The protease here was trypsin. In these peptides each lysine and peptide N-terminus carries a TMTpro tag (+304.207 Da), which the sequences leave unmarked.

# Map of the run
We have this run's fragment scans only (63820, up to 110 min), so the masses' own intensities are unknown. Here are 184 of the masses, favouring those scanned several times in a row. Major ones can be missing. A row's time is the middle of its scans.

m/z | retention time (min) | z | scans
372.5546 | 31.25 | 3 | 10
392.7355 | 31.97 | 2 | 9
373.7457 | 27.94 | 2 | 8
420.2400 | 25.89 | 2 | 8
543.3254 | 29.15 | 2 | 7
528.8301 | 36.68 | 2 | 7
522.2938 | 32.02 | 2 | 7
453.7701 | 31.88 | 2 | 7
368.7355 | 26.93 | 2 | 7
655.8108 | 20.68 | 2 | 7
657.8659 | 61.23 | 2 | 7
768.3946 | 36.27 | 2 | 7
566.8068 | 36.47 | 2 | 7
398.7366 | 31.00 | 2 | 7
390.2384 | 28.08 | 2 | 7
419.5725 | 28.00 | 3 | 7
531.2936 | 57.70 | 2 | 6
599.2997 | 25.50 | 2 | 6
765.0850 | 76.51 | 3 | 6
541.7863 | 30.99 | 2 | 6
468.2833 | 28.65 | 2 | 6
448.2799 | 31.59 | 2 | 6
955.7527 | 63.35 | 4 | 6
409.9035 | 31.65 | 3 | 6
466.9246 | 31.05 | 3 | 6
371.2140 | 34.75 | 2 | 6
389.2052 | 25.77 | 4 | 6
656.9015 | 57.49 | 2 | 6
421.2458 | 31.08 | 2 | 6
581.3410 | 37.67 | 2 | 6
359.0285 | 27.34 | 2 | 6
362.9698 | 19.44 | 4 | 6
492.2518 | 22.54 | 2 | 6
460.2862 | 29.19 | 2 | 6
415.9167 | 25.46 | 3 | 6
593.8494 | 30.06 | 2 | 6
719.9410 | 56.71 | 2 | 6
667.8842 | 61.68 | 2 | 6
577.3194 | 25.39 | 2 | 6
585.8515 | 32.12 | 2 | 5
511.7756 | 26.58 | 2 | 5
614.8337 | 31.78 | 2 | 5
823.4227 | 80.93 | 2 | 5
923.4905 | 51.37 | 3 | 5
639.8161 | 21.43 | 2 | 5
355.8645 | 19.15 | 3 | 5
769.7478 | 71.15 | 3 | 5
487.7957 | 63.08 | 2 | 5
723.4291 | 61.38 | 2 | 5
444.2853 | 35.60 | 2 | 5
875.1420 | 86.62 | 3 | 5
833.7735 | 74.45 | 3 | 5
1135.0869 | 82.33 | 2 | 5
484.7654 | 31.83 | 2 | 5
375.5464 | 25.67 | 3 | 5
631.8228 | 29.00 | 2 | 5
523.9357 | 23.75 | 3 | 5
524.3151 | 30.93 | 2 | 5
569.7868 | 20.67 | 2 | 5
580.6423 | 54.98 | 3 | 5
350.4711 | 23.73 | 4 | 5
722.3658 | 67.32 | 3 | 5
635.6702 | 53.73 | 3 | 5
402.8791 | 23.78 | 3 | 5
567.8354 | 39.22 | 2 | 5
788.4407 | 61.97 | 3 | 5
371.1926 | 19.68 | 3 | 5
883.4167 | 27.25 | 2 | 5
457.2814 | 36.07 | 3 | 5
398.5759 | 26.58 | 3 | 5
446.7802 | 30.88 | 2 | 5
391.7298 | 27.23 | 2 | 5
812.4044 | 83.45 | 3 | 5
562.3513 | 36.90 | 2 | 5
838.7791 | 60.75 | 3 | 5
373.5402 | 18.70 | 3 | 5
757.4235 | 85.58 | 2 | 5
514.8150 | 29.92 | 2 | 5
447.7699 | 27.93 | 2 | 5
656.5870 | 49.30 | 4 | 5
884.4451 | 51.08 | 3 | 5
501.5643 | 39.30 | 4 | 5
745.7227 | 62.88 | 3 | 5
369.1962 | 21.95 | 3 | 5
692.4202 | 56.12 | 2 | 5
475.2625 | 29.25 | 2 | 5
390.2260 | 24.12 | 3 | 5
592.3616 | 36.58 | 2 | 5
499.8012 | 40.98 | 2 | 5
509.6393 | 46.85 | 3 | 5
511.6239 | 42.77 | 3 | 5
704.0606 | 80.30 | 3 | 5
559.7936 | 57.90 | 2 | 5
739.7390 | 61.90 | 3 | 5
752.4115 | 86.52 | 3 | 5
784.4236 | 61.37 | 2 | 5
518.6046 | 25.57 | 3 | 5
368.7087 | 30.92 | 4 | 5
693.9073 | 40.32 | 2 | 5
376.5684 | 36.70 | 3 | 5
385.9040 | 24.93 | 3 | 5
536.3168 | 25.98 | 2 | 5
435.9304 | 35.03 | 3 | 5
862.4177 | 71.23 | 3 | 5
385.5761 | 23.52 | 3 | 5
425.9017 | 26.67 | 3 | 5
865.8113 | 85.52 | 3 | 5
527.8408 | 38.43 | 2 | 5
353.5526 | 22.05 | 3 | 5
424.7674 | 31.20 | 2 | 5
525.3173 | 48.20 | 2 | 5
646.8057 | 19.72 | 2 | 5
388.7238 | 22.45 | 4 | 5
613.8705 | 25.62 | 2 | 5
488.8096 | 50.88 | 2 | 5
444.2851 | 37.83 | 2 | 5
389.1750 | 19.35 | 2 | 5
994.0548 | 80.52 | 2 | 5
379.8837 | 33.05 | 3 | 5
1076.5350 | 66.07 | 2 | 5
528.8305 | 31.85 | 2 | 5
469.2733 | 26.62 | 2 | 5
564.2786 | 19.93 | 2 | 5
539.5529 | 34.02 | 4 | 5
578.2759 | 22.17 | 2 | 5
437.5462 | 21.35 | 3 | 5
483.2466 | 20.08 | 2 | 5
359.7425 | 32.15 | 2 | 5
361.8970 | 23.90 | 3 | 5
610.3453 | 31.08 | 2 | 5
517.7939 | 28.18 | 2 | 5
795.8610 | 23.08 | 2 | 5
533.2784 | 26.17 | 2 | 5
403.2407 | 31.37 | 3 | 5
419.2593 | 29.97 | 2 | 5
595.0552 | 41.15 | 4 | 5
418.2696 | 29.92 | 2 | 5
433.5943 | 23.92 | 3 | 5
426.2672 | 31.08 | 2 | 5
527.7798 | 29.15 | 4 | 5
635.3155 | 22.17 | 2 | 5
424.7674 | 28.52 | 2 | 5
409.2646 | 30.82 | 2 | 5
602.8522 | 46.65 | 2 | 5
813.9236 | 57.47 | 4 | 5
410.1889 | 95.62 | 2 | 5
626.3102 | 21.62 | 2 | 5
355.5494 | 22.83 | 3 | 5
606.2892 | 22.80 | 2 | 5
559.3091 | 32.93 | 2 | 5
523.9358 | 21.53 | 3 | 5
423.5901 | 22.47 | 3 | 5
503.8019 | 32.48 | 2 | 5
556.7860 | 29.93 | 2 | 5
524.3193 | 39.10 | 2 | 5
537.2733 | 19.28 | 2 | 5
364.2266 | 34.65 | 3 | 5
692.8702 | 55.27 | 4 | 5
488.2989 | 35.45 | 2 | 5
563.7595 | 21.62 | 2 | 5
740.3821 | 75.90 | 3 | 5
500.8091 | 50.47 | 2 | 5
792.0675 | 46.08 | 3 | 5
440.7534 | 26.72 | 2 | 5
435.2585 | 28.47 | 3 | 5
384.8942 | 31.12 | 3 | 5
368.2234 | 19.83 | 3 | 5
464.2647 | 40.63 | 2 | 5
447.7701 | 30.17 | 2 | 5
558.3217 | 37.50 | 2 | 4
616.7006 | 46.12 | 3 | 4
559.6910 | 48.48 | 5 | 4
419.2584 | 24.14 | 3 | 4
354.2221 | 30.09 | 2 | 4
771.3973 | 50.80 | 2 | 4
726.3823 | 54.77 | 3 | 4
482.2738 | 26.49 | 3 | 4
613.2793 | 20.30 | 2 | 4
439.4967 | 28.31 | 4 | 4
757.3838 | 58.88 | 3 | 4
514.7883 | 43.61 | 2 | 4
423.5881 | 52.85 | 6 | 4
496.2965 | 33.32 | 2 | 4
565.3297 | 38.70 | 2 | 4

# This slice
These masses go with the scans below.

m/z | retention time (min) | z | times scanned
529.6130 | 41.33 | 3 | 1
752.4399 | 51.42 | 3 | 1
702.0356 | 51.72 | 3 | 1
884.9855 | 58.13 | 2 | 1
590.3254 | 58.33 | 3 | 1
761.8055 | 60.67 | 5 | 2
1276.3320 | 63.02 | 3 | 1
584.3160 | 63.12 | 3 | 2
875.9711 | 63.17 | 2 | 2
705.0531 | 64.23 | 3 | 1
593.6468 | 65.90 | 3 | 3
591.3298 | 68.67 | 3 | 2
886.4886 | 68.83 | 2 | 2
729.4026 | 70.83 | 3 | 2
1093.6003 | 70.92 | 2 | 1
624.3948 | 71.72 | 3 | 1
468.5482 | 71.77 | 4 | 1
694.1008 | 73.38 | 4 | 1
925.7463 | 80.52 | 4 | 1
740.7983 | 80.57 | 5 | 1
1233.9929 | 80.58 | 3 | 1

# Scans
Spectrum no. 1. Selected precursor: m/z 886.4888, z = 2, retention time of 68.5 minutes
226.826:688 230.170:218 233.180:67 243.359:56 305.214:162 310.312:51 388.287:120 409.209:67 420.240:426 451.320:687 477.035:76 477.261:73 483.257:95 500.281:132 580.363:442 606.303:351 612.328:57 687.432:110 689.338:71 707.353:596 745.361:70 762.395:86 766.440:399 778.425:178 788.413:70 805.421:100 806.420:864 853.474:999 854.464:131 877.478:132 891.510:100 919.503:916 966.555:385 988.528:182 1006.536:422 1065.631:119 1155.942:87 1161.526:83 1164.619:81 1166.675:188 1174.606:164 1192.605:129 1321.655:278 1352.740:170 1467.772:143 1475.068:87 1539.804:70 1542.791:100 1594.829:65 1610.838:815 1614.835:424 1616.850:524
Marked peaks:
| m/z | ion |
|---|---|
| 451.320 | y1 +K |
| 580.363 | y2 +E |
| 766.440 | y3 +W |
| 853.474 | y4 +S |
| 966.555 | y5 +I |
| 1065.631 | y6 +V |
| 1166.675 | y7 +T |
| 1352.740 | y9 +GE |
| 420.240 | b1 +D |
| 477.261 | b2 +G |
| 606.303 | b3 +E |
| 707.353 | b4 +T |
| 806.420 | b5 +V |
| 919.503 | b6 +I |
| 1006.536 | b7 +S |
| 1192.605 | b8 +W |
| 1321.655 | b9 +E |
| 689.338 | b4-H2O |
| 788.413 | b5-H2O |
| 988.528 | b7-H2O |
| 1174.606 | b8-H2O |
| 778.425 | a5 |
| 891.510 | a6 |
| 1164.619 | a8 |
| 877.478 | p-H2O++ |
| 305.214 | intact tag |
Proposed sequence: DGETVISWEK
ID confidence: very strong, 99%

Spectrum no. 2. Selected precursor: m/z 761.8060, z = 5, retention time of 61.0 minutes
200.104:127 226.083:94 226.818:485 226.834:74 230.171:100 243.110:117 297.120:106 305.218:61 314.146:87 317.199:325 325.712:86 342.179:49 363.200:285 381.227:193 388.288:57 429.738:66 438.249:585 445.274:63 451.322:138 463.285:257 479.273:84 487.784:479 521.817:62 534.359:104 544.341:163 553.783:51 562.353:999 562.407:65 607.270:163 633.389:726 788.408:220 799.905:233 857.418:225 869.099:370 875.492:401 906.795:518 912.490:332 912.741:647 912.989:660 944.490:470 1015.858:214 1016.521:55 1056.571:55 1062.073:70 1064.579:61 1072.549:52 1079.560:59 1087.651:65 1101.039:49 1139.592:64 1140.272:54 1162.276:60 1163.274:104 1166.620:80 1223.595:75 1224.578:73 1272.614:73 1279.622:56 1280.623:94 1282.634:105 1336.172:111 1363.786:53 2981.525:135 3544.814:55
Marked peaks:
| m/z | ion |
|---|---|
| 363.200 | y3 +STR |
| 607.270 | y5 +ED |
| 799.905 | y12++ |
| 857.418 | y13++ +D |
| 869.099 | y18+++ |
| 906.795 | y19+++ +L |
| 944.490 | y20+++ +I |
| 463.285 | b2 +AS |
| 562.353 | b3 +V |
| 633.389 | b4 +A |
| 875.492 | b6 +QN |
| 1087.651 | b8 +VI |
| 445.274 | b2-H2O |
| 544.341 | b3-H2O |
| 534.359 | a3 |
| 200.104 | internal-AQ |
| 243.110 | internal-QN |
| 314.146 | internal-AQN |
| 342.179 | internal-QNV |
| 305.218 | intact tag |
Proposed sequence: ASVAQNVILNETKDDATGNKTDEDSTR
ID confidence: strong, 90%

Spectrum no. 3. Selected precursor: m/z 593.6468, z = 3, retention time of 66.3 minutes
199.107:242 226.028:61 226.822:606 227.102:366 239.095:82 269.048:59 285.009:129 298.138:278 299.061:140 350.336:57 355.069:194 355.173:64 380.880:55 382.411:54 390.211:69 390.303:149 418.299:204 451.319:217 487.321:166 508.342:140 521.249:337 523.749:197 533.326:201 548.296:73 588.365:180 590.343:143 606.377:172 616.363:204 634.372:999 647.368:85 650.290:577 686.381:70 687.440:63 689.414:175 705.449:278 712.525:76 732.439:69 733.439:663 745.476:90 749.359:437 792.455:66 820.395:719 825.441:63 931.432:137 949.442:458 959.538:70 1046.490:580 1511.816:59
Marked peaks:
| m/z | ion |
|---|---|
| 390.211 | y3 +QSR |
| 521.249 | y4 +M |
| 650.290 | y5 +E |
| 749.359 | y6 +V |
| 820.395 | y7 +A |
| 949.442 | y8 +E |
| 1046.490 | y9 +P |
| 523.749 | y9++ |
| 418.299 | b1 +I |
| 533.326 | b2 +S(fo) |
| 634.372 | b3 +T |
| 733.439 | b4 +V |
| 959.538 | b6 +PE |
| 931.432 | y8-H2O |
| 616.363 | b3-H2O |
| 390.303 | a1 |
| 606.377 | a3 |
| 705.449 | a4 |
| 199.107 | internal-PE-CO |
| 227.102 | internal-PE |
| 298.138 | internal-PEA |
Proposed sequence: IS(fo)TVPEAVEMQSR
ID confidence: moderate, 75%
Runners-up: IST(fo)VPEAVEMQSR, very weak, 15%

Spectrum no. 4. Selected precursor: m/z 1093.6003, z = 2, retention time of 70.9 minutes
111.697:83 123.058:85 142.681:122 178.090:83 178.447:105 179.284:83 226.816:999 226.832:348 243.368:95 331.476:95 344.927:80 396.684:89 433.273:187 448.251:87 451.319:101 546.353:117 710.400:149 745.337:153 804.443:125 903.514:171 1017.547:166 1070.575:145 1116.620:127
Marked peaks:
| m/z | ion |
|---|---|
| 451.319 | y1 +K |
| 710.400 | y4 +GSD |
| 1070.575 | y7 +NFV |
| 433.273 | b1 +Q |
| 546.353 | b2 +I |
| 804.443 | b4 +EE |
| 903.514 | b5 +V |
| 1017.547 | b6 +N |
| 1116.620 | b7 +V |
Proposed sequence: QIEEVNVNFVGSDK
ID confidence: very strong, 99%

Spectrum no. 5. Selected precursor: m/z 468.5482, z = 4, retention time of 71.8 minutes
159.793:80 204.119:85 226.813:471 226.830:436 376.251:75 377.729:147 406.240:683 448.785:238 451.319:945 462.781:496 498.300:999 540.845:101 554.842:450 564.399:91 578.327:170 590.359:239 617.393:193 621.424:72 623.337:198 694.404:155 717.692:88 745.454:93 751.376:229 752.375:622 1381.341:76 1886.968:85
Marked peaks:
| m/z | ion |
|---|---|
| 451.319 | y1 +K |
| 564.399 | y2 +I |
| 621.424 | y3 +G |
| 376.251 | b1 +A |
| 617.393 | b3 +IQ |
| 377.729 | b4++ +H |
| 406.240 | b5++ +G |
| 462.781 | b6++ +L |
| 498.300 | b7++ +A |
| 554.842 | b8++ +I |
| 590.359 | b9++ +A |
Proposed sequence: AIQHGLAIAAGIK
ID confidence: very strong, 99%

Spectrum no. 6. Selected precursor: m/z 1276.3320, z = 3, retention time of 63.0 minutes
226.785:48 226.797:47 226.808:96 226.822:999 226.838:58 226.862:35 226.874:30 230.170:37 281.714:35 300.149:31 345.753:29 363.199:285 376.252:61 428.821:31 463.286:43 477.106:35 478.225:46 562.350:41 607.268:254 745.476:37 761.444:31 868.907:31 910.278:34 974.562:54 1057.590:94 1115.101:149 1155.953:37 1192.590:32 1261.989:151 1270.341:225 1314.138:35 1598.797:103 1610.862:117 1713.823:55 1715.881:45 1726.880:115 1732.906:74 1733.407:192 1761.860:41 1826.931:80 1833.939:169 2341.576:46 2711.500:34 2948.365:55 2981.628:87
Compared with scan 2, the neutral mass is about 21.98 Da heavier. The peaks in common include scan 2's b2, b3, y3 and y5.
Marked peaks:
| m/z | ion |
|---|---|
| 363.199 | y3 +STR |
| 478.225 | y4 +D |
| 607.268 | y5 +E |
| 1598.797 | y12 |
| 1713.823 | y13 +D |
| 1192.590 | y16++ +TKD(na) |
| 1314.138 | y18++ +NE |
| 376.252 | b1 +A |
| 463.286 | b2 +S |
| 562.350 | b3 +V |
| 761.444 | b5 +AQ |
| 974.562 | b7 +NV |
| 1057.590 | b14++ |
| 1115.101 | b15++ +D |
| 1610.862 | b22++ |
| 1732.906 | b24++ +ED |
| 1826.931 | b26++ +ST |
| 1270.341 | p-H2O+++ |
| 1733.407 | b24++ isotope |
Proposed sequence: ASVAQNVILNETKDDATGNKTDEDSTR, carrying a sodium ion in place of a proton (+21.982 Da) at an undetermined site
ID confidence: strong, 90%

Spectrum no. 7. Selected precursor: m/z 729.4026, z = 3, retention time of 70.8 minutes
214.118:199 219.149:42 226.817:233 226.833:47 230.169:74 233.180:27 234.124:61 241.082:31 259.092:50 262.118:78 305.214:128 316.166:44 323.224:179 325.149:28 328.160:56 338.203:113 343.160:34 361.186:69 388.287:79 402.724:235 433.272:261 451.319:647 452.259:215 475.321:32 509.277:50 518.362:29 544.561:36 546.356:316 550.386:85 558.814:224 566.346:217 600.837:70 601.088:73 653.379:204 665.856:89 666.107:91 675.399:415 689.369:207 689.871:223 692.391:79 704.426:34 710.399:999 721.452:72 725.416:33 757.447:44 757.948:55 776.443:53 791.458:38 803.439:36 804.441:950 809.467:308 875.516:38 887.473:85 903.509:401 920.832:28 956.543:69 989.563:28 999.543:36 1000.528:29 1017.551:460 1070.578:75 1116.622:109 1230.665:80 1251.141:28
The same neutral mass as scan 4, at another charge and at about the same time. The peaks in common include that scan's b2, b4, b5, b6, b7, y1, y4 and y7.
Marked peaks:
| m/z | ion |
|---|---|
| 451.319 | y1 +K |
| 566.346 | y2 +D |
| 653.379 | y3 +S |
| 710.399 | y4 +G |
| 809.467 | y5 +V |
| 956.543 | y6 +F |
| 1070.578 | y7 +N |
| 433.272 | b1 +Q |
| 546.356 | b2 +I |
| 675.399 | b3 +E |
| 804.441 | b4 +E |
| 903.509 | b5 +V |
| 1017.551 | b6 +N |
| 1116.622 | b7 +V |
| 1230.665 | b8 +N |
| 692.391 | y4-H2O |
| 791.458 | y5-H2O |
| 999.543 | b6-H2O |
| 1000.528 | b6-NH3 |
| 518.362 | a2 |
| 776.443 | a4 |
| 875.516 | a5 |
| 989.563 | a6 |
| 214.118 | internal-VN |
| 234.124 | internal-NF-CO |
| 241.082 | internal-EE-H2O |
| 259.092 | internal-EE |
| 262.118 | internal-NF |
| 325.149 | internal-EVN-H2O |
| 328.160 | internal-NVN |
| 343.160 | internal-EVN |
| 361.186 | internal-VNF |
| 305.214 | intact tag |
Proposed sequence: QIEEVNVNFVGSDK
ID confidence: very strong, 99%

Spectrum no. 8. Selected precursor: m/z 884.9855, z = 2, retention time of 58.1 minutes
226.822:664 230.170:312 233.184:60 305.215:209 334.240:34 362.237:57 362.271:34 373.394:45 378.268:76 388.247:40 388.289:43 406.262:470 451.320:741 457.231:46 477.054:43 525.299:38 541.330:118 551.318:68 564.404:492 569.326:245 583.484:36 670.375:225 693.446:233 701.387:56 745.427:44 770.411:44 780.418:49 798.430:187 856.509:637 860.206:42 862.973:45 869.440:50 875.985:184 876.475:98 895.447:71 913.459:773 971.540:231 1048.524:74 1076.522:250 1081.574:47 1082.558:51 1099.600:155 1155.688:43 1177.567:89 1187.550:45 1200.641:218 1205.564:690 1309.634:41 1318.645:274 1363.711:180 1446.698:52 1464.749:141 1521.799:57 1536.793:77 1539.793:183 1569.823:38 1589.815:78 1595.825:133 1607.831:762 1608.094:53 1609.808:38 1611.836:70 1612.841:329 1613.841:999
Marked peaks:
| m/z | ion |
|---|---|
| 451.320 | y1 +K |
| 564.404 | y2 +L |
| 693.446 | y3 +E |
| 856.509 | y4 +Y |
| 971.540 | y5 +D |
| 1099.600 | y6 +Q |
| 1200.641 | y7 +T |
| 1363.711 | y8 +Y |
| 406.262 | b1 +T |
| 569.326 | b2 +Y |
| 670.375 | b3 +T |
| 798.430 | b4 +Q |
| 913.459 | b5 +D |
| 1076.522 | b6 +Y |
| 1205.564 | b7 +E |
| 1318.645 | b8 +L |
| 551.318 | b2-H2O |
| 780.418 | b4-H2O |
| 895.447 | b5-H2O |
| 1187.550 | b7-H2O |
| 378.268 | a1 |
| 541.330 | a2 |
| 1048.524 | a6 |
| 1177.567 | a7 |
| 875.985 | p-H2O++ |
| 876.475 | p-NH3++ |
| 305.215 | intact tag |
Proposed sequence: TYTQDYELK
ID confidence: very strong, 99%

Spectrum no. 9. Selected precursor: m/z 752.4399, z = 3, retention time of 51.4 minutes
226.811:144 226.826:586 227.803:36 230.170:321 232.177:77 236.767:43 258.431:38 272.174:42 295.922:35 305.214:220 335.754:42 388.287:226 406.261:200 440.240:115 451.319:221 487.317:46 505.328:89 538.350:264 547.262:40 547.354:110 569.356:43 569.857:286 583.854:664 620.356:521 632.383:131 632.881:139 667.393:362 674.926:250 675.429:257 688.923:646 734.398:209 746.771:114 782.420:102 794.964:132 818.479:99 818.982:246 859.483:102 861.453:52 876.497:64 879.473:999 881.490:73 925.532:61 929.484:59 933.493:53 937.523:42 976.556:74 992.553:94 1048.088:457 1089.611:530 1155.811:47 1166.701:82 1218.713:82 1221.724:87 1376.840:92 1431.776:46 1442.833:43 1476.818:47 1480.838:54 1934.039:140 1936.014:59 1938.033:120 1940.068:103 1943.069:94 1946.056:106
Marked peaks:
| m/z | ion |
|---|---|
| 451.319 | y1 +K |
| 538.350 | y2 +S |
| 667.393 | y3 +E |
| 782.420 | y4 +D |
| 879.473 | y5 +P |
| 440.240 | y5++ |
| 992.553 | y6 +L |
| 1089.611 | y7 +P |
| 818.479 | y9++ +NK |
| 925.532 | y11++ +VD |
| 406.261 | b1 +T |
| 505.328 | b2 +V |
| 620.356 | b3 +D |
| 734.398 | b4 +N |
| 1166.701 | b5 +K |
| 583.854 | b5++ |
| 632.383 | b6++ +P |
| 1376.840 | b7 +L |
| 688.923 | b7++ |
| 794.964 | b9++ +PD |
| 859.483 | b10++ +E |
| 861.453 | y5-H2O |
| 487.317 | b2-H2O |
| 746.771 | p-NH3+++ |
| 547.354 | internal-NK |
| 305.214 | intact tag |
| 632.881 | b6++ isotope |
Proposed sequence: TVDNKPLPDESK
ID confidence: very strong, 99%

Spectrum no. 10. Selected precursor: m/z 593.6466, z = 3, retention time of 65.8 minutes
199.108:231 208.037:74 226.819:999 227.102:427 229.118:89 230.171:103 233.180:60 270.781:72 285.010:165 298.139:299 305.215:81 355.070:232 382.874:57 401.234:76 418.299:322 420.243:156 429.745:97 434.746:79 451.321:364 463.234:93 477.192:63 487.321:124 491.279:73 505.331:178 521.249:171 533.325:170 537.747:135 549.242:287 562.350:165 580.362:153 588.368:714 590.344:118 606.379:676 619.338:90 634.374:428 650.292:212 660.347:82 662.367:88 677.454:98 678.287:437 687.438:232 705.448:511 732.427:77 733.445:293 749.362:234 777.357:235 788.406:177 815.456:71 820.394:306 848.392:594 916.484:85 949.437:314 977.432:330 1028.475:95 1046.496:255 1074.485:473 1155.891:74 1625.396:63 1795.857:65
Marked peaks:
| m/z | ion |
|---|---|
| 549.242 | y4 |
| 678.287 | y5 +E |
| 777.357 | y6 +V |
| 848.392 | y7 +A |
| 977.432 | y8 +E |
| 1074.485 | y9 +P |
| 537.747 | y9++ |
| 418.299 | b1 +I |
| 505.331 | b2 +S |
| 606.379 | b3 +T |
| 705.448 | b4 +V |
| 487.321 | b2-H2O |
| 588.368 | b3-H2O |
| 687.438 | b4-H2O |
| 677.454 | a4 |
| 199.108 | internal-PE-CO |
| 227.102 | internal-PE |
| 229.118 | internal-VE |
| 298.139 | internal-PEA |
| 305.215 | intact tag |
Proposed sequence: ISTVPEAVEMQS(fo)R
ID confidence: moderate, 80%

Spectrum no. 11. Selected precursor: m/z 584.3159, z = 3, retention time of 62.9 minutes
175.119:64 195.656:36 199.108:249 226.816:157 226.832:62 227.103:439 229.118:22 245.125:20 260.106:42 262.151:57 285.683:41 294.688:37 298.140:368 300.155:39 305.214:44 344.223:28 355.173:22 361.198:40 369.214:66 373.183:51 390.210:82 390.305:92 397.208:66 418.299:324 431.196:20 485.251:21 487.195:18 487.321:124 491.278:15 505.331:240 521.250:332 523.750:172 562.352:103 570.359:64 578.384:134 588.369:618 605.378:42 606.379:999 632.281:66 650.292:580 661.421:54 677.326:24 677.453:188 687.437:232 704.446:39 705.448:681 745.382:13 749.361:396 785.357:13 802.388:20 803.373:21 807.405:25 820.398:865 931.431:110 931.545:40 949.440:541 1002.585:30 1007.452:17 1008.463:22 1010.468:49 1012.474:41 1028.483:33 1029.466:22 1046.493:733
Marked peaks:
| m/z | ion |
|---|---|
| 175.119 | y1 +R |
| 262.151 | y2 +S |
| 390.210 | y3 +Q |
| 521.250 | y4 +M |
| 650.292 | y5 +E |
| 749.361 | y6 +V |
| 820.398 | y7 +A |
| 949.440 | y8 +E |
| 1046.493 | y9 +P |
| 523.750 | y9++ |
| 418.299 | b1 +I |
| 505.331 | b2 +S |
| 606.379 | b3 +T |
| 705.448 | b4 +V |
| 931.545 | b6 +PE |
| 1002.585 | b7 +A |
| 245.125 | y2-NH3 |
| 373.183 | y3-NH3 |
| 632.281 | y5-H2O |
| 802.388 | y7-H2O |
| 803.373 | y7-NH3 |
| 931.431 | y8-H2O |
| 1028.483 | y9-H2O |
| 1029.466 | y9-NH3 |
| 487.321 | b2-H2O |
| 588.369 | b3-H2O |
| 687.437 | b4-H2O |
| 390.305 | a1 |
| 578.384 | a3 |
| 677.453 | a4 |
| 199.108 | internal-PE-CO |
| 227.103 | internal-PE |
| 229.118 | internal-VE |
| 260.106 | internal-MQ |
| 298.140 | internal-PEA |
| 300.155 | internal-EAV |
| 397.208 | internal-VPEA |
| 431.196 | internal-AVEM |
| 305.214 | intact tag |
Proposed sequence: ISTVPEAVEMQSR
ID confidence: very strong, 99%

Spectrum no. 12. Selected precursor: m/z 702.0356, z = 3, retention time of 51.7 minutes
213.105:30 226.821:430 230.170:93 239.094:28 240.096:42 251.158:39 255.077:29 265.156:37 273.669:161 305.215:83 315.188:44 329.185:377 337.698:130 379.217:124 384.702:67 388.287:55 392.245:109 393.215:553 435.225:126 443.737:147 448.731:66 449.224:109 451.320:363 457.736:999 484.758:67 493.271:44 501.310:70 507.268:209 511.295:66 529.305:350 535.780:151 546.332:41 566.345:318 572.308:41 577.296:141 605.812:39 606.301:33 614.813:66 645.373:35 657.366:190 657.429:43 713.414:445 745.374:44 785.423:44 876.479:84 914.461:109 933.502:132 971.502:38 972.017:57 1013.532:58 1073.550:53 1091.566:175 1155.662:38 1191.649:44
Marked peaks:
| m/z | ion |
|---|---|
| 451.320 | y1 +K |
| 566.345 | y2 +D |
| 713.414 | y3 +F |
| 876.479 | y4 +Y |
| 933.502 | y5 +G |
| 1091.566 | y7 +GT |
| 392.245 | b1 +S |
| 529.305 | b2 +H |
| 265.156 | b2++ |
| 657.366 | b3 +Q |
| 329.185 | b3++ |
| 785.423 | b4 +Q |
| 393.215 | b4++ |
| 914.461 | b5 +E |
| 457.736 | b5++ |
| 1013.532 | b6 +V |
| 507.268 | b6++ |
| 535.780 | b7++ +G |
| 614.813 | b9++ +TG |
| 1073.550 | y7-H2O |
| 511.295 | b2-H2O |
| 384.702 | b4-NH3++ |
| 448.731 | b5-H2O++ |
| 449.224 | b5-NH3++ |
| 577.296 | b8-H2O++ |
| 605.812 | b9-H2O++ |
| 606.301 | b9-NH3++ |
| 501.310 | a2 |
| 305.215 | intact tag |
Proposed sequence: SHQQEVGTGYFDK
ID confidence: very strong, 99%

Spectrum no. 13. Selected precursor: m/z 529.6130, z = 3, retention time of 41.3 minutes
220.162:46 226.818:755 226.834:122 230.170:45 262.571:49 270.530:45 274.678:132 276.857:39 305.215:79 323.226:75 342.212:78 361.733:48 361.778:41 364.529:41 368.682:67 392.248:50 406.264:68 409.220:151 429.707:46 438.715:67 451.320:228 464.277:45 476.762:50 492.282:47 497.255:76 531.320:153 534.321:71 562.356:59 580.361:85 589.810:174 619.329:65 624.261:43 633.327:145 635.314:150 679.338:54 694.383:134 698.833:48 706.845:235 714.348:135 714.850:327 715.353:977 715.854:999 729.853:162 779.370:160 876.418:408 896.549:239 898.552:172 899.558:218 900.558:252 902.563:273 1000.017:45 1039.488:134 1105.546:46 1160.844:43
Marked peaks:
| m/z | ion |
|---|---|
| 409.220 | y3 +SFR |
| 635.314 | y5 +PE |
| 779.370 | y7 +GS |
| 876.418 | y8 +P |
| 438.715 | y8++ |
| 1039.488 | y9 +Y |
| 392.248 | b1 +S |
| 274.678 | b2++ +R |
| 476.762 | b6++ |
| 589.810 | b8++ +PE |
| 633.327 | b9++ +S |
| 429.707 | y8-H2O++ |
| 531.320 | b2-NH3 |
| 694.383 | b3-NH3 |
| 305.215 | intact tag |
Proposed sequence: SRYPGSPESFR
ID confidence: very strong, 99%

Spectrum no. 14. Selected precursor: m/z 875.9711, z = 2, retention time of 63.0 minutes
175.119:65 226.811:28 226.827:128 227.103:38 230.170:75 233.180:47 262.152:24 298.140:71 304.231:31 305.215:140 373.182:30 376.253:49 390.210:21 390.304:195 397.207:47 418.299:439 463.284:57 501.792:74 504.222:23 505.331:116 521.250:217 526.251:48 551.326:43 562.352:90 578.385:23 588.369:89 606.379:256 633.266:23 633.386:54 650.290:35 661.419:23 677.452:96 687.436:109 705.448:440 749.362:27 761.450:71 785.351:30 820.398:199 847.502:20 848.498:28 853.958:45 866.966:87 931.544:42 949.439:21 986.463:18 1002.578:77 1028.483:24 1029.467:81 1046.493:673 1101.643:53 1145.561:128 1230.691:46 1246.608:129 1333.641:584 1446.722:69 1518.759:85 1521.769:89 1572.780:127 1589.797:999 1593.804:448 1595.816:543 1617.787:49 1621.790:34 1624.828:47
Same neutral mass as scan 11, in a different charge state and at about the same time. Shared peaks include scan 11's y2, y3, y4, y5, y6, y7, y8 and y9.
Marked peaks:
| m/z | ion |
|---|---|
| 175.119 | y1 +R |
| 262.152 | y2 +S |
| 390.210 | y3 +Q |
| 521.250 | y4 +M |
| 650.290 | y5 +E |
| 749.362 | y6 +V |
| 820.398 | y7 +A |
| 949.439 | y8 +E |
| 1046.493 | y9 +P |
| 1145.561 | y10 +V |
| 1246.608 | y11 +T |
| 1333.641 | y12 +S |
| 418.299 | b1 +I |
| 505.331 | b2 +S |
| 606.379 | b3 +T |
| 705.448 | b4 +V |
| 931.544 | b6 +PE |
| 1002.578 | b7 +A |
| 1101.643 | b8 +V |
| 1230.691 | b9 +E |
| 373.182 | y3-NH3 |
| 504.222 | y4-NH3 |
| 633.266 | y5-NH3 |
| 1028.483 | y9-H2O |
| 1029.467 | y9-NH3 |
| 588.369 | b3-H2O |
| 687.436 | b4-H2O |
| 390.304 | a1 |
| 578.385 | a3 |
| 677.452 | a4 |
| 866.966 | p-H2O++ |
| 227.103 | internal-PE |
| 298.140 | internal-PEA |
| 397.207 | internal-VPEA |
| 526.251 | internal-PEAVE |
| 305.215 | intact tag |
Proposed sequence: ISTVPEAVEMQSR
ID confidence: very strong, 99%

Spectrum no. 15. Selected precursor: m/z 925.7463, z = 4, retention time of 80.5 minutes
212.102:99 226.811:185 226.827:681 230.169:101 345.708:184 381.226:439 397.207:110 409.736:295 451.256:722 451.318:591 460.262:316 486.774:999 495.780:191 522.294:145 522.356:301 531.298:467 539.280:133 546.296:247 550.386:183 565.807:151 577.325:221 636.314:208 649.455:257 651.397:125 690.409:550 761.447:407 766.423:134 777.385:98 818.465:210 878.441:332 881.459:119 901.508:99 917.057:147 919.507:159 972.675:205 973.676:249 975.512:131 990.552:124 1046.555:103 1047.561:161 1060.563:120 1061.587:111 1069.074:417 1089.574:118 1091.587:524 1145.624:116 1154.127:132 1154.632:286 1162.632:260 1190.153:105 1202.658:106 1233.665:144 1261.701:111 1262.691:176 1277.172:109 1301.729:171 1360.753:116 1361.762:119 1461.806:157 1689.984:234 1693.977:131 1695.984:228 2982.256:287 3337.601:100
Marked peaks:
| m/z | ion |
|---|---|
| 451.318 | y1 +K |
| 522.356 | y2 +A |
| 651.397 | y3 +E |
| 766.423 | y4 +D |
| 881.459 | y5 +D |
| 1091.587 | y7 +PL |
| 546.296 | y7++ |
| 1162.632 | y8 +A |
| 1261.701 | y9 +V |
| 1360.753 | y10 +V |
| 1461.806 | y11 +T |
| 1069.074 | y18++ |
| 1154.127 | y20++ +GI |
| 577.325 | b4 |
| 690.409 | b5 +L |
| 761.447 | b6 +A |
| 818.465 | b7 +G |
| 919.507 | b8 +T |
| 990.552 | b9 +A |
| 1061.587 | b10 +A |
| 1060.563 | y18-NH3++ |
| 901.508 | b8-H2O |
| 397.207 | internal-PAEV |
| 539.280 | internal-PAEVAA |
| 1154.632 | y20++ isotope |
| 1361.762 | y10 isotope |
Proposed sequence: AGSGLAGTAASSSAGIPAEVAAHTVVAPLDDEAK
ID confidence: very strong, 99%
Another precursor seems to contribute: ESDIEPLIVVK [z=2] - y2 550.386, b3 636.314, y3 649.455, b5 878.441, y6 972.675

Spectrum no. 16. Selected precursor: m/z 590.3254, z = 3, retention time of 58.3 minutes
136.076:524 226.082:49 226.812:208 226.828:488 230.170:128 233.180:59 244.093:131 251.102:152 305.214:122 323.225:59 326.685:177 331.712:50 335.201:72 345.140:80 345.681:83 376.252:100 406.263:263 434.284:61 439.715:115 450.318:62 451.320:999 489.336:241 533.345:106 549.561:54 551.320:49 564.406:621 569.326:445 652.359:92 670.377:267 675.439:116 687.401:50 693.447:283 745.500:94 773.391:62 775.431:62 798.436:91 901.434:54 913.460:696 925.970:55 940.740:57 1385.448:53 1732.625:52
Same neutral mass as scan 8, in a different charge state and at about the same time. Recurring here: that scan's b1, b2, b3, b4, b5, y1, y2 and y3.
Marked peaks:
| m/z | ion |
|---|---|
| 451.320 | y1 +K |
| 564.406 | y2 +L |
| 693.447 | y3 +E |
| 406.263 | b1 +T |
| 569.326 | b2 +Y |
| 670.377 | b3 +T |
| 798.436 | b4 +Q |
| 913.460 | b5 +D |
| 675.439 | y3-H2O |
| 551.320 | b2-H2O |
| 652.359 | b3-H2O |
| 244.093 | internal-QD |
| 345.140 | internal-TQD |
| 136.076 | immonium Y |
| 305.214 | intact tag |
Proposed sequence: TYTQDYELK
ID confidence: very strong, 99%

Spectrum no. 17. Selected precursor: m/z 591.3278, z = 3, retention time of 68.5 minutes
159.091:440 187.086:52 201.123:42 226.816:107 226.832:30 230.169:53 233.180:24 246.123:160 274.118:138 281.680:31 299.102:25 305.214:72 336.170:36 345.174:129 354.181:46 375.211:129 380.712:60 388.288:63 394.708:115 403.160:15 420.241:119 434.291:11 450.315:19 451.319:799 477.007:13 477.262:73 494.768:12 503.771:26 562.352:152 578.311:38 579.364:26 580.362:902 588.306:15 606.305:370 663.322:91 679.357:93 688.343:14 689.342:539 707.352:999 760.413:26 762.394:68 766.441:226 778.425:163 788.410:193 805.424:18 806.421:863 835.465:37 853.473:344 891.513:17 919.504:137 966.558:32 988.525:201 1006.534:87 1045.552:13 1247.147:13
The same neutral mass as scan 1, in a different charge state and at about the same time. Recurring here: scan 1's b5, b6, b7, y1, y2, y3, y4 and y5.
Marked peaks:
| m/z | ion |
|---|---|
| 451.319 | y1 +K |
| 580.362 | y2 +E |
| 766.441 | y3 +W |
| 853.473 | y4 +S |
| 966.558 | y5 +I |
| 420.241 | b1 +D |
| 477.262 | b2 +G |
| 606.305 | b3 +E |
| 707.352 | b4 +T |
| 806.421 | b5 +V |
| 919.504 | b6 +I |
| 1006.534 | b7 +S |
| 434.291 | y1-NH3 |
| 562.352 | y2-H2O |
| 281.680 | y2-H2O++ |
| 375.211 | y3-NH3++ |
| 835.465 | y4-H2O |
| 689.342 | b4-H2O |
| 788.410 | b5-H2O |
| 988.525 | b7-H2O |
| 578.311 | a3 |
| 679.357 | a4 |
| 778.425 | a5 |
| 891.513 | a6 |
| 201.123 | internal-TV |
| 246.123 | internal-SW-CO |
| 274.118 | internal-SW |
| 403.160 | internal-SWE |
| 159.091 | immonium W |
| 305.214 | intact tag |
Proposed sequence: DGETVISWEK
ID confidence: very strong, 99%

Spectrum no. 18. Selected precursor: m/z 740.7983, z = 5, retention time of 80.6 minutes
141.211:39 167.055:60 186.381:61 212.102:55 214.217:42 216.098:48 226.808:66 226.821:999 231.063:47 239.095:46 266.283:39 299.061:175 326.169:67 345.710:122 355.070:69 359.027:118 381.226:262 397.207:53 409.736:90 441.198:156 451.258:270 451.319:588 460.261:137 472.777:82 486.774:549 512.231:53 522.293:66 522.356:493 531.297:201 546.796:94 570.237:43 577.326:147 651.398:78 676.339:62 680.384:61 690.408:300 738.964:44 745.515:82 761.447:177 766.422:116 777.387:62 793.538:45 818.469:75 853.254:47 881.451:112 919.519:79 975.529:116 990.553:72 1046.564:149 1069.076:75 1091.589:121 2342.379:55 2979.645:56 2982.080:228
The same neutral mass as scan 15, at another charge and at about the same time. The peaks in common include scan 15's b9, y1, y2, y3, y4, y5, y7 and y18++.
Marked peaks:
| m/z | ion |
|---|---|
| 451.319 | y1 +K |
| 522.356 | y2 +A |
| 651.398 | y3 +E |
| 766.422 | y4 +D |
| 881.451 | y5 +D |
| 1091.589 | y7 +PL |
| 1069.076 | y18++ |
| 577.326 | b4 |
| 690.408 | b5 +L |
| 761.447 | b6 +A |
| 818.469 | b7 +G |
| 919.519 | b8 +T |
| 990.553 | b9 +A |
| 216.098 | internal-SAG |
| 326.169 | internal-PLD |
| 397.207 | internal-PAEV |
| 441.198 | internal-PLDD |
| 570.237 | internal-PLDDE |
Proposed sequence: AGSGLAGTAASSSAGIPAEVAAHTVVAPLDDEAK
ID confidence: strong, 90%

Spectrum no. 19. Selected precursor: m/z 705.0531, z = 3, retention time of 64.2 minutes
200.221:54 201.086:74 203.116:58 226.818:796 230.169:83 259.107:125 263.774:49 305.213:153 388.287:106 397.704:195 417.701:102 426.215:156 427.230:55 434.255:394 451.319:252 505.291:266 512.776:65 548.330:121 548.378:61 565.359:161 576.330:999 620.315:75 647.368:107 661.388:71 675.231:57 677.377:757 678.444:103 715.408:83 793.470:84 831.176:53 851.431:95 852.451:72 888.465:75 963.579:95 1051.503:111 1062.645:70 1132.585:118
Marked peaks:
| m/z | ion |
|---|---|
| 451.319 | y1 +K |
| 565.359 | y2 +N |
| 678.444 | y3 +L |
| 793.470 | y4 +D |
| 963.579 | y6 +GI |
| 1062.645 | y7 +V |
| 434.255 | b1 +E |
| 647.368 | b3 +VN |
| 851.431 | b5 +M(ox)G |
| 1051.503 | b7 +AE |
| 548.330 | y2-NH3 |
| 305.213 | intact tag |
Proposed sequence: EVNM(ox)GAEVGIDLNK
ID confidence: very strong, 99%

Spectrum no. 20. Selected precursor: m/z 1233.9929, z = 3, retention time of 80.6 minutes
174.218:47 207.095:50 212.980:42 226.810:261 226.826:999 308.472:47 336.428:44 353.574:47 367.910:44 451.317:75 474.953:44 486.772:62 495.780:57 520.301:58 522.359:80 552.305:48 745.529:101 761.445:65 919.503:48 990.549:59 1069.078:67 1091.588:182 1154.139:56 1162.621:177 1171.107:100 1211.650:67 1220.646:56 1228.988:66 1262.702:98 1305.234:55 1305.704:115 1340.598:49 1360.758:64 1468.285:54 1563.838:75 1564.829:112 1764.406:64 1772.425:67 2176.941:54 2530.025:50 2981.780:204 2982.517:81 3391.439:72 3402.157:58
The same neutral mass as scan 15, in a different charge state and at about the same time. Shared peaks include that scan's b9, y1, y2, y7, y8, y10, y18++ and y20++.
Marked peaks:
| m/z | ion |
|---|---|
| 451.317 | y1 +K |
| 522.359 | y2 +A |
| 1091.588 | y7 |
| 1162.621 | y8 +A |
| 1360.758 | y10 +VV |
| 1069.078 | y18++ |
| 1154.139 | y20++ +GI |
| 520.301 | b3 +AGS |
| 761.445 | b6 +GLA |
| 919.503 | b8 +GT |
| 990.549 | b9 +A |
| 1563.838 | b16 |
| 1564.829 | b16 isotope |
Proposed sequence: AGSGLAGTAASSSAGIPAEVAAHTVVAPLDDEAK
ID confidence: strong, 90%

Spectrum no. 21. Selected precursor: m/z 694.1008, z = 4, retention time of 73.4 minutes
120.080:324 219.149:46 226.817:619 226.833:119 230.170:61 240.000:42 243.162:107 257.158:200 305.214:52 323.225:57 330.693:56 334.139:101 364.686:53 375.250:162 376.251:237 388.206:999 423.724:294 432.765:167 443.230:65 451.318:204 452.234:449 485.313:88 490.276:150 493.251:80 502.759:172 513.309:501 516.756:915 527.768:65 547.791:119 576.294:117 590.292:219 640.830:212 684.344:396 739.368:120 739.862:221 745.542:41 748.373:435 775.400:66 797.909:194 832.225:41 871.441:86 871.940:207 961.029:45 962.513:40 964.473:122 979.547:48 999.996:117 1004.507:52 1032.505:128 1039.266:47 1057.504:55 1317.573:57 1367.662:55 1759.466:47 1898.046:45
Marked peaks:
| m/z | ion |
|---|---|
| 451.318 | y1 +K |
| 375.250 | y4++ +AAR |
| 432.765 | y5++ +D |
| 979.547 | y6 +D |
| 490.276 | y6++ |
| 547.791 | y7++ +D |
| 640.830 | y8++ +W |
| 684.344 | y9++ +S |
| 748.373 | y10++ +Q |
| 797.909 | y11++ +V |
| 871.441 | y12++ +F |
| 964.473 | y14++ +GE |
| 999.996 | y15++ +A |
| 1057.504 | y16++ +D |
| 376.251 | b1 +A |
| 513.309 | b2 +H |
| 257.158 | b2++ |
| 330.693 | b3++ +F |
| 775.400 | b4 +D |
| 388.206 | b4++ |
| 423.724 | b5++ +A |
| 452.234 | b6++ +G |
| 1032.505 | b7 +E |
| 516.756 | b7++ |
| 590.292 | b8++ +F |
| 962.513 | y6-NH3 |
| 739.368 | y10-H2O++ |
| 739.862 | y10-NH3++ |
| 443.230 | b6-H2O++ |
| 485.313 | a2 |
| 1004.507 | a7 |
| 334.139 | internal-FDA |
| 120.080 | immonium F |
| 305.214 | intact tag |
Proposed sequence: AHFDAGEFVQSWDDDAARK
ID confidence: very strong, 99%

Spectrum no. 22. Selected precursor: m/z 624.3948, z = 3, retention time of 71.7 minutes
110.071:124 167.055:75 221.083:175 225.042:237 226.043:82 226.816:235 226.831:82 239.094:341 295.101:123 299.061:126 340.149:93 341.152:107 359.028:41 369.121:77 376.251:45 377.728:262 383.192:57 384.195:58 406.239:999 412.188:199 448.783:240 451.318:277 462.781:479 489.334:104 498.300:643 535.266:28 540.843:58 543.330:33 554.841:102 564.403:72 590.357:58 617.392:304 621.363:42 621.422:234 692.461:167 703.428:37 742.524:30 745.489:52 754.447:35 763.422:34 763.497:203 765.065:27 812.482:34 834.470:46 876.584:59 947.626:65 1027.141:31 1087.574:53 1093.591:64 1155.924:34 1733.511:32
Same neutral mass as scan 5, in a different charge state and at about the same time. The peaks in common include scan 5's b5++, b6++, b7++, b8++, b9++, y1, y2 and y3.
Marked peaks:
| m/z | ion |
|---|---|
| 451.318 | y1 +K |
| 564.403 | y2 +I |
| 621.422 | y3 +G |
| 692.461 | y4 +A |
| 763.497 | y5 +A |
| 876.584 | y6 +I |
| 947.626 | y7 +A |
| 376.251 | b1 +A |
| 489.334 | b2 +I |
| 617.392 | b3 +Q |
| 754.447 | b4 +H |
| 377.728 | b4++ |
| 406.239 | b5++ +G |
| 462.781 | b6++ +L |
| 498.300 | b7++ +A |
| 554.841 | b8++ +I |
| 590.357 | b9++ +A |
| 110.071 | immonium H |
Proposed sequence: AIQHGLAIAAGIK
ID confidence: very strong, 99%

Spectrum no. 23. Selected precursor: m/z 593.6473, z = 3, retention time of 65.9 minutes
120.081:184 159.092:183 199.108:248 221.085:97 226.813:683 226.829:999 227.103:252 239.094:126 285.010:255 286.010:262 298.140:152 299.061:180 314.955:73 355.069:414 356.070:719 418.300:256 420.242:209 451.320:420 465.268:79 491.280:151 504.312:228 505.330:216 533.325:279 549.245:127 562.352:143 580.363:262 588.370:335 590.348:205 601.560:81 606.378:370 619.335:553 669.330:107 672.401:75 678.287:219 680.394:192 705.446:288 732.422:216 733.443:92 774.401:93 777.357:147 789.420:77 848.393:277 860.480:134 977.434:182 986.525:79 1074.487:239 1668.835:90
Compared with scan 14, the neutral mass is about 27.99 Da heavier. Shared peaks include that scan's b1, b2, b3 and b4. Shifted by that mass: that scan's y4 to 549.245, y5 to 678.287, y6 to 777.357, y7 to 848.393, y8 to 977.434.
Marked peaks:
| m/z | ion |
|---|---|
| 549.245 | y4 |
| 678.287 | y5 +E |
| 777.357 | y6 +V |
| 848.393 | y7 +A |
| 977.434 | y8 +E |
| 1074.487 | y9 +P |
| 418.300 | b1 +I |
| 505.330 | b2 +S |
| 606.378 | b3 +T |
| 705.446 | b4 +V |
| 588.370 | b3-H2O |
| 298.140 | internal-PEA |
Proposed sequence: ISTVPEAVEMQS(fo)R
ID confidence: strong, 85%

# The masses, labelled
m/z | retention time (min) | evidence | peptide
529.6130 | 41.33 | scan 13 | SRYPGSPESFR
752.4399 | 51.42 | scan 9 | TVDNKPLPDESK
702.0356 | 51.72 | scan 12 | SHQQEVGTGYFDK
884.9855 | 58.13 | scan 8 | TYTQDYELK
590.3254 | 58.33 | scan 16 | TYTQDYELK
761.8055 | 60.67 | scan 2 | ASVAQNVILNETKDDATGNKTDEDSTR
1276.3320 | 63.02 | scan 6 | ASVAQNVILNETKDDATGNKTDEDSTR, carrying a sodium ion in place of a proton (+21.982 Da) at an undetermined site
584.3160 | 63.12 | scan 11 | ISTVPEAVEMQSR
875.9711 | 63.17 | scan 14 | ISTVPEAVEMQSR
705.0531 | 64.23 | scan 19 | EVNM(ox)GAEVGIDLNK
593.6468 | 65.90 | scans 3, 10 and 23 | ISTVPEAVEMQS(fo)R
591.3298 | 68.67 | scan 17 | DGETVISWEK
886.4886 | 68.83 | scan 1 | DGETVISWEK
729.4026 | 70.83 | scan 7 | QIEEVNVNFVGSDK
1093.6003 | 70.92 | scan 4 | QIEEVNVNFVGSDK
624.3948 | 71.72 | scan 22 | AIQHGLAIAAGIK
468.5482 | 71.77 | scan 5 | AIQHGLAIAAGIK
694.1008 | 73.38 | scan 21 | AHFDAGEFVQSWDDDAARK
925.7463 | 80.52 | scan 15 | AGSGLAGTAASSSAGIPAEVAAHTVVAPLDDEAK
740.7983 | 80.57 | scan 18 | AGSGLAGTAASSSAGIPAEVAAHTVVAPLDDEAK
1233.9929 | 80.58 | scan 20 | AGSGLAGTAASSSAGIPAEVAAHTVVAPLDDEAK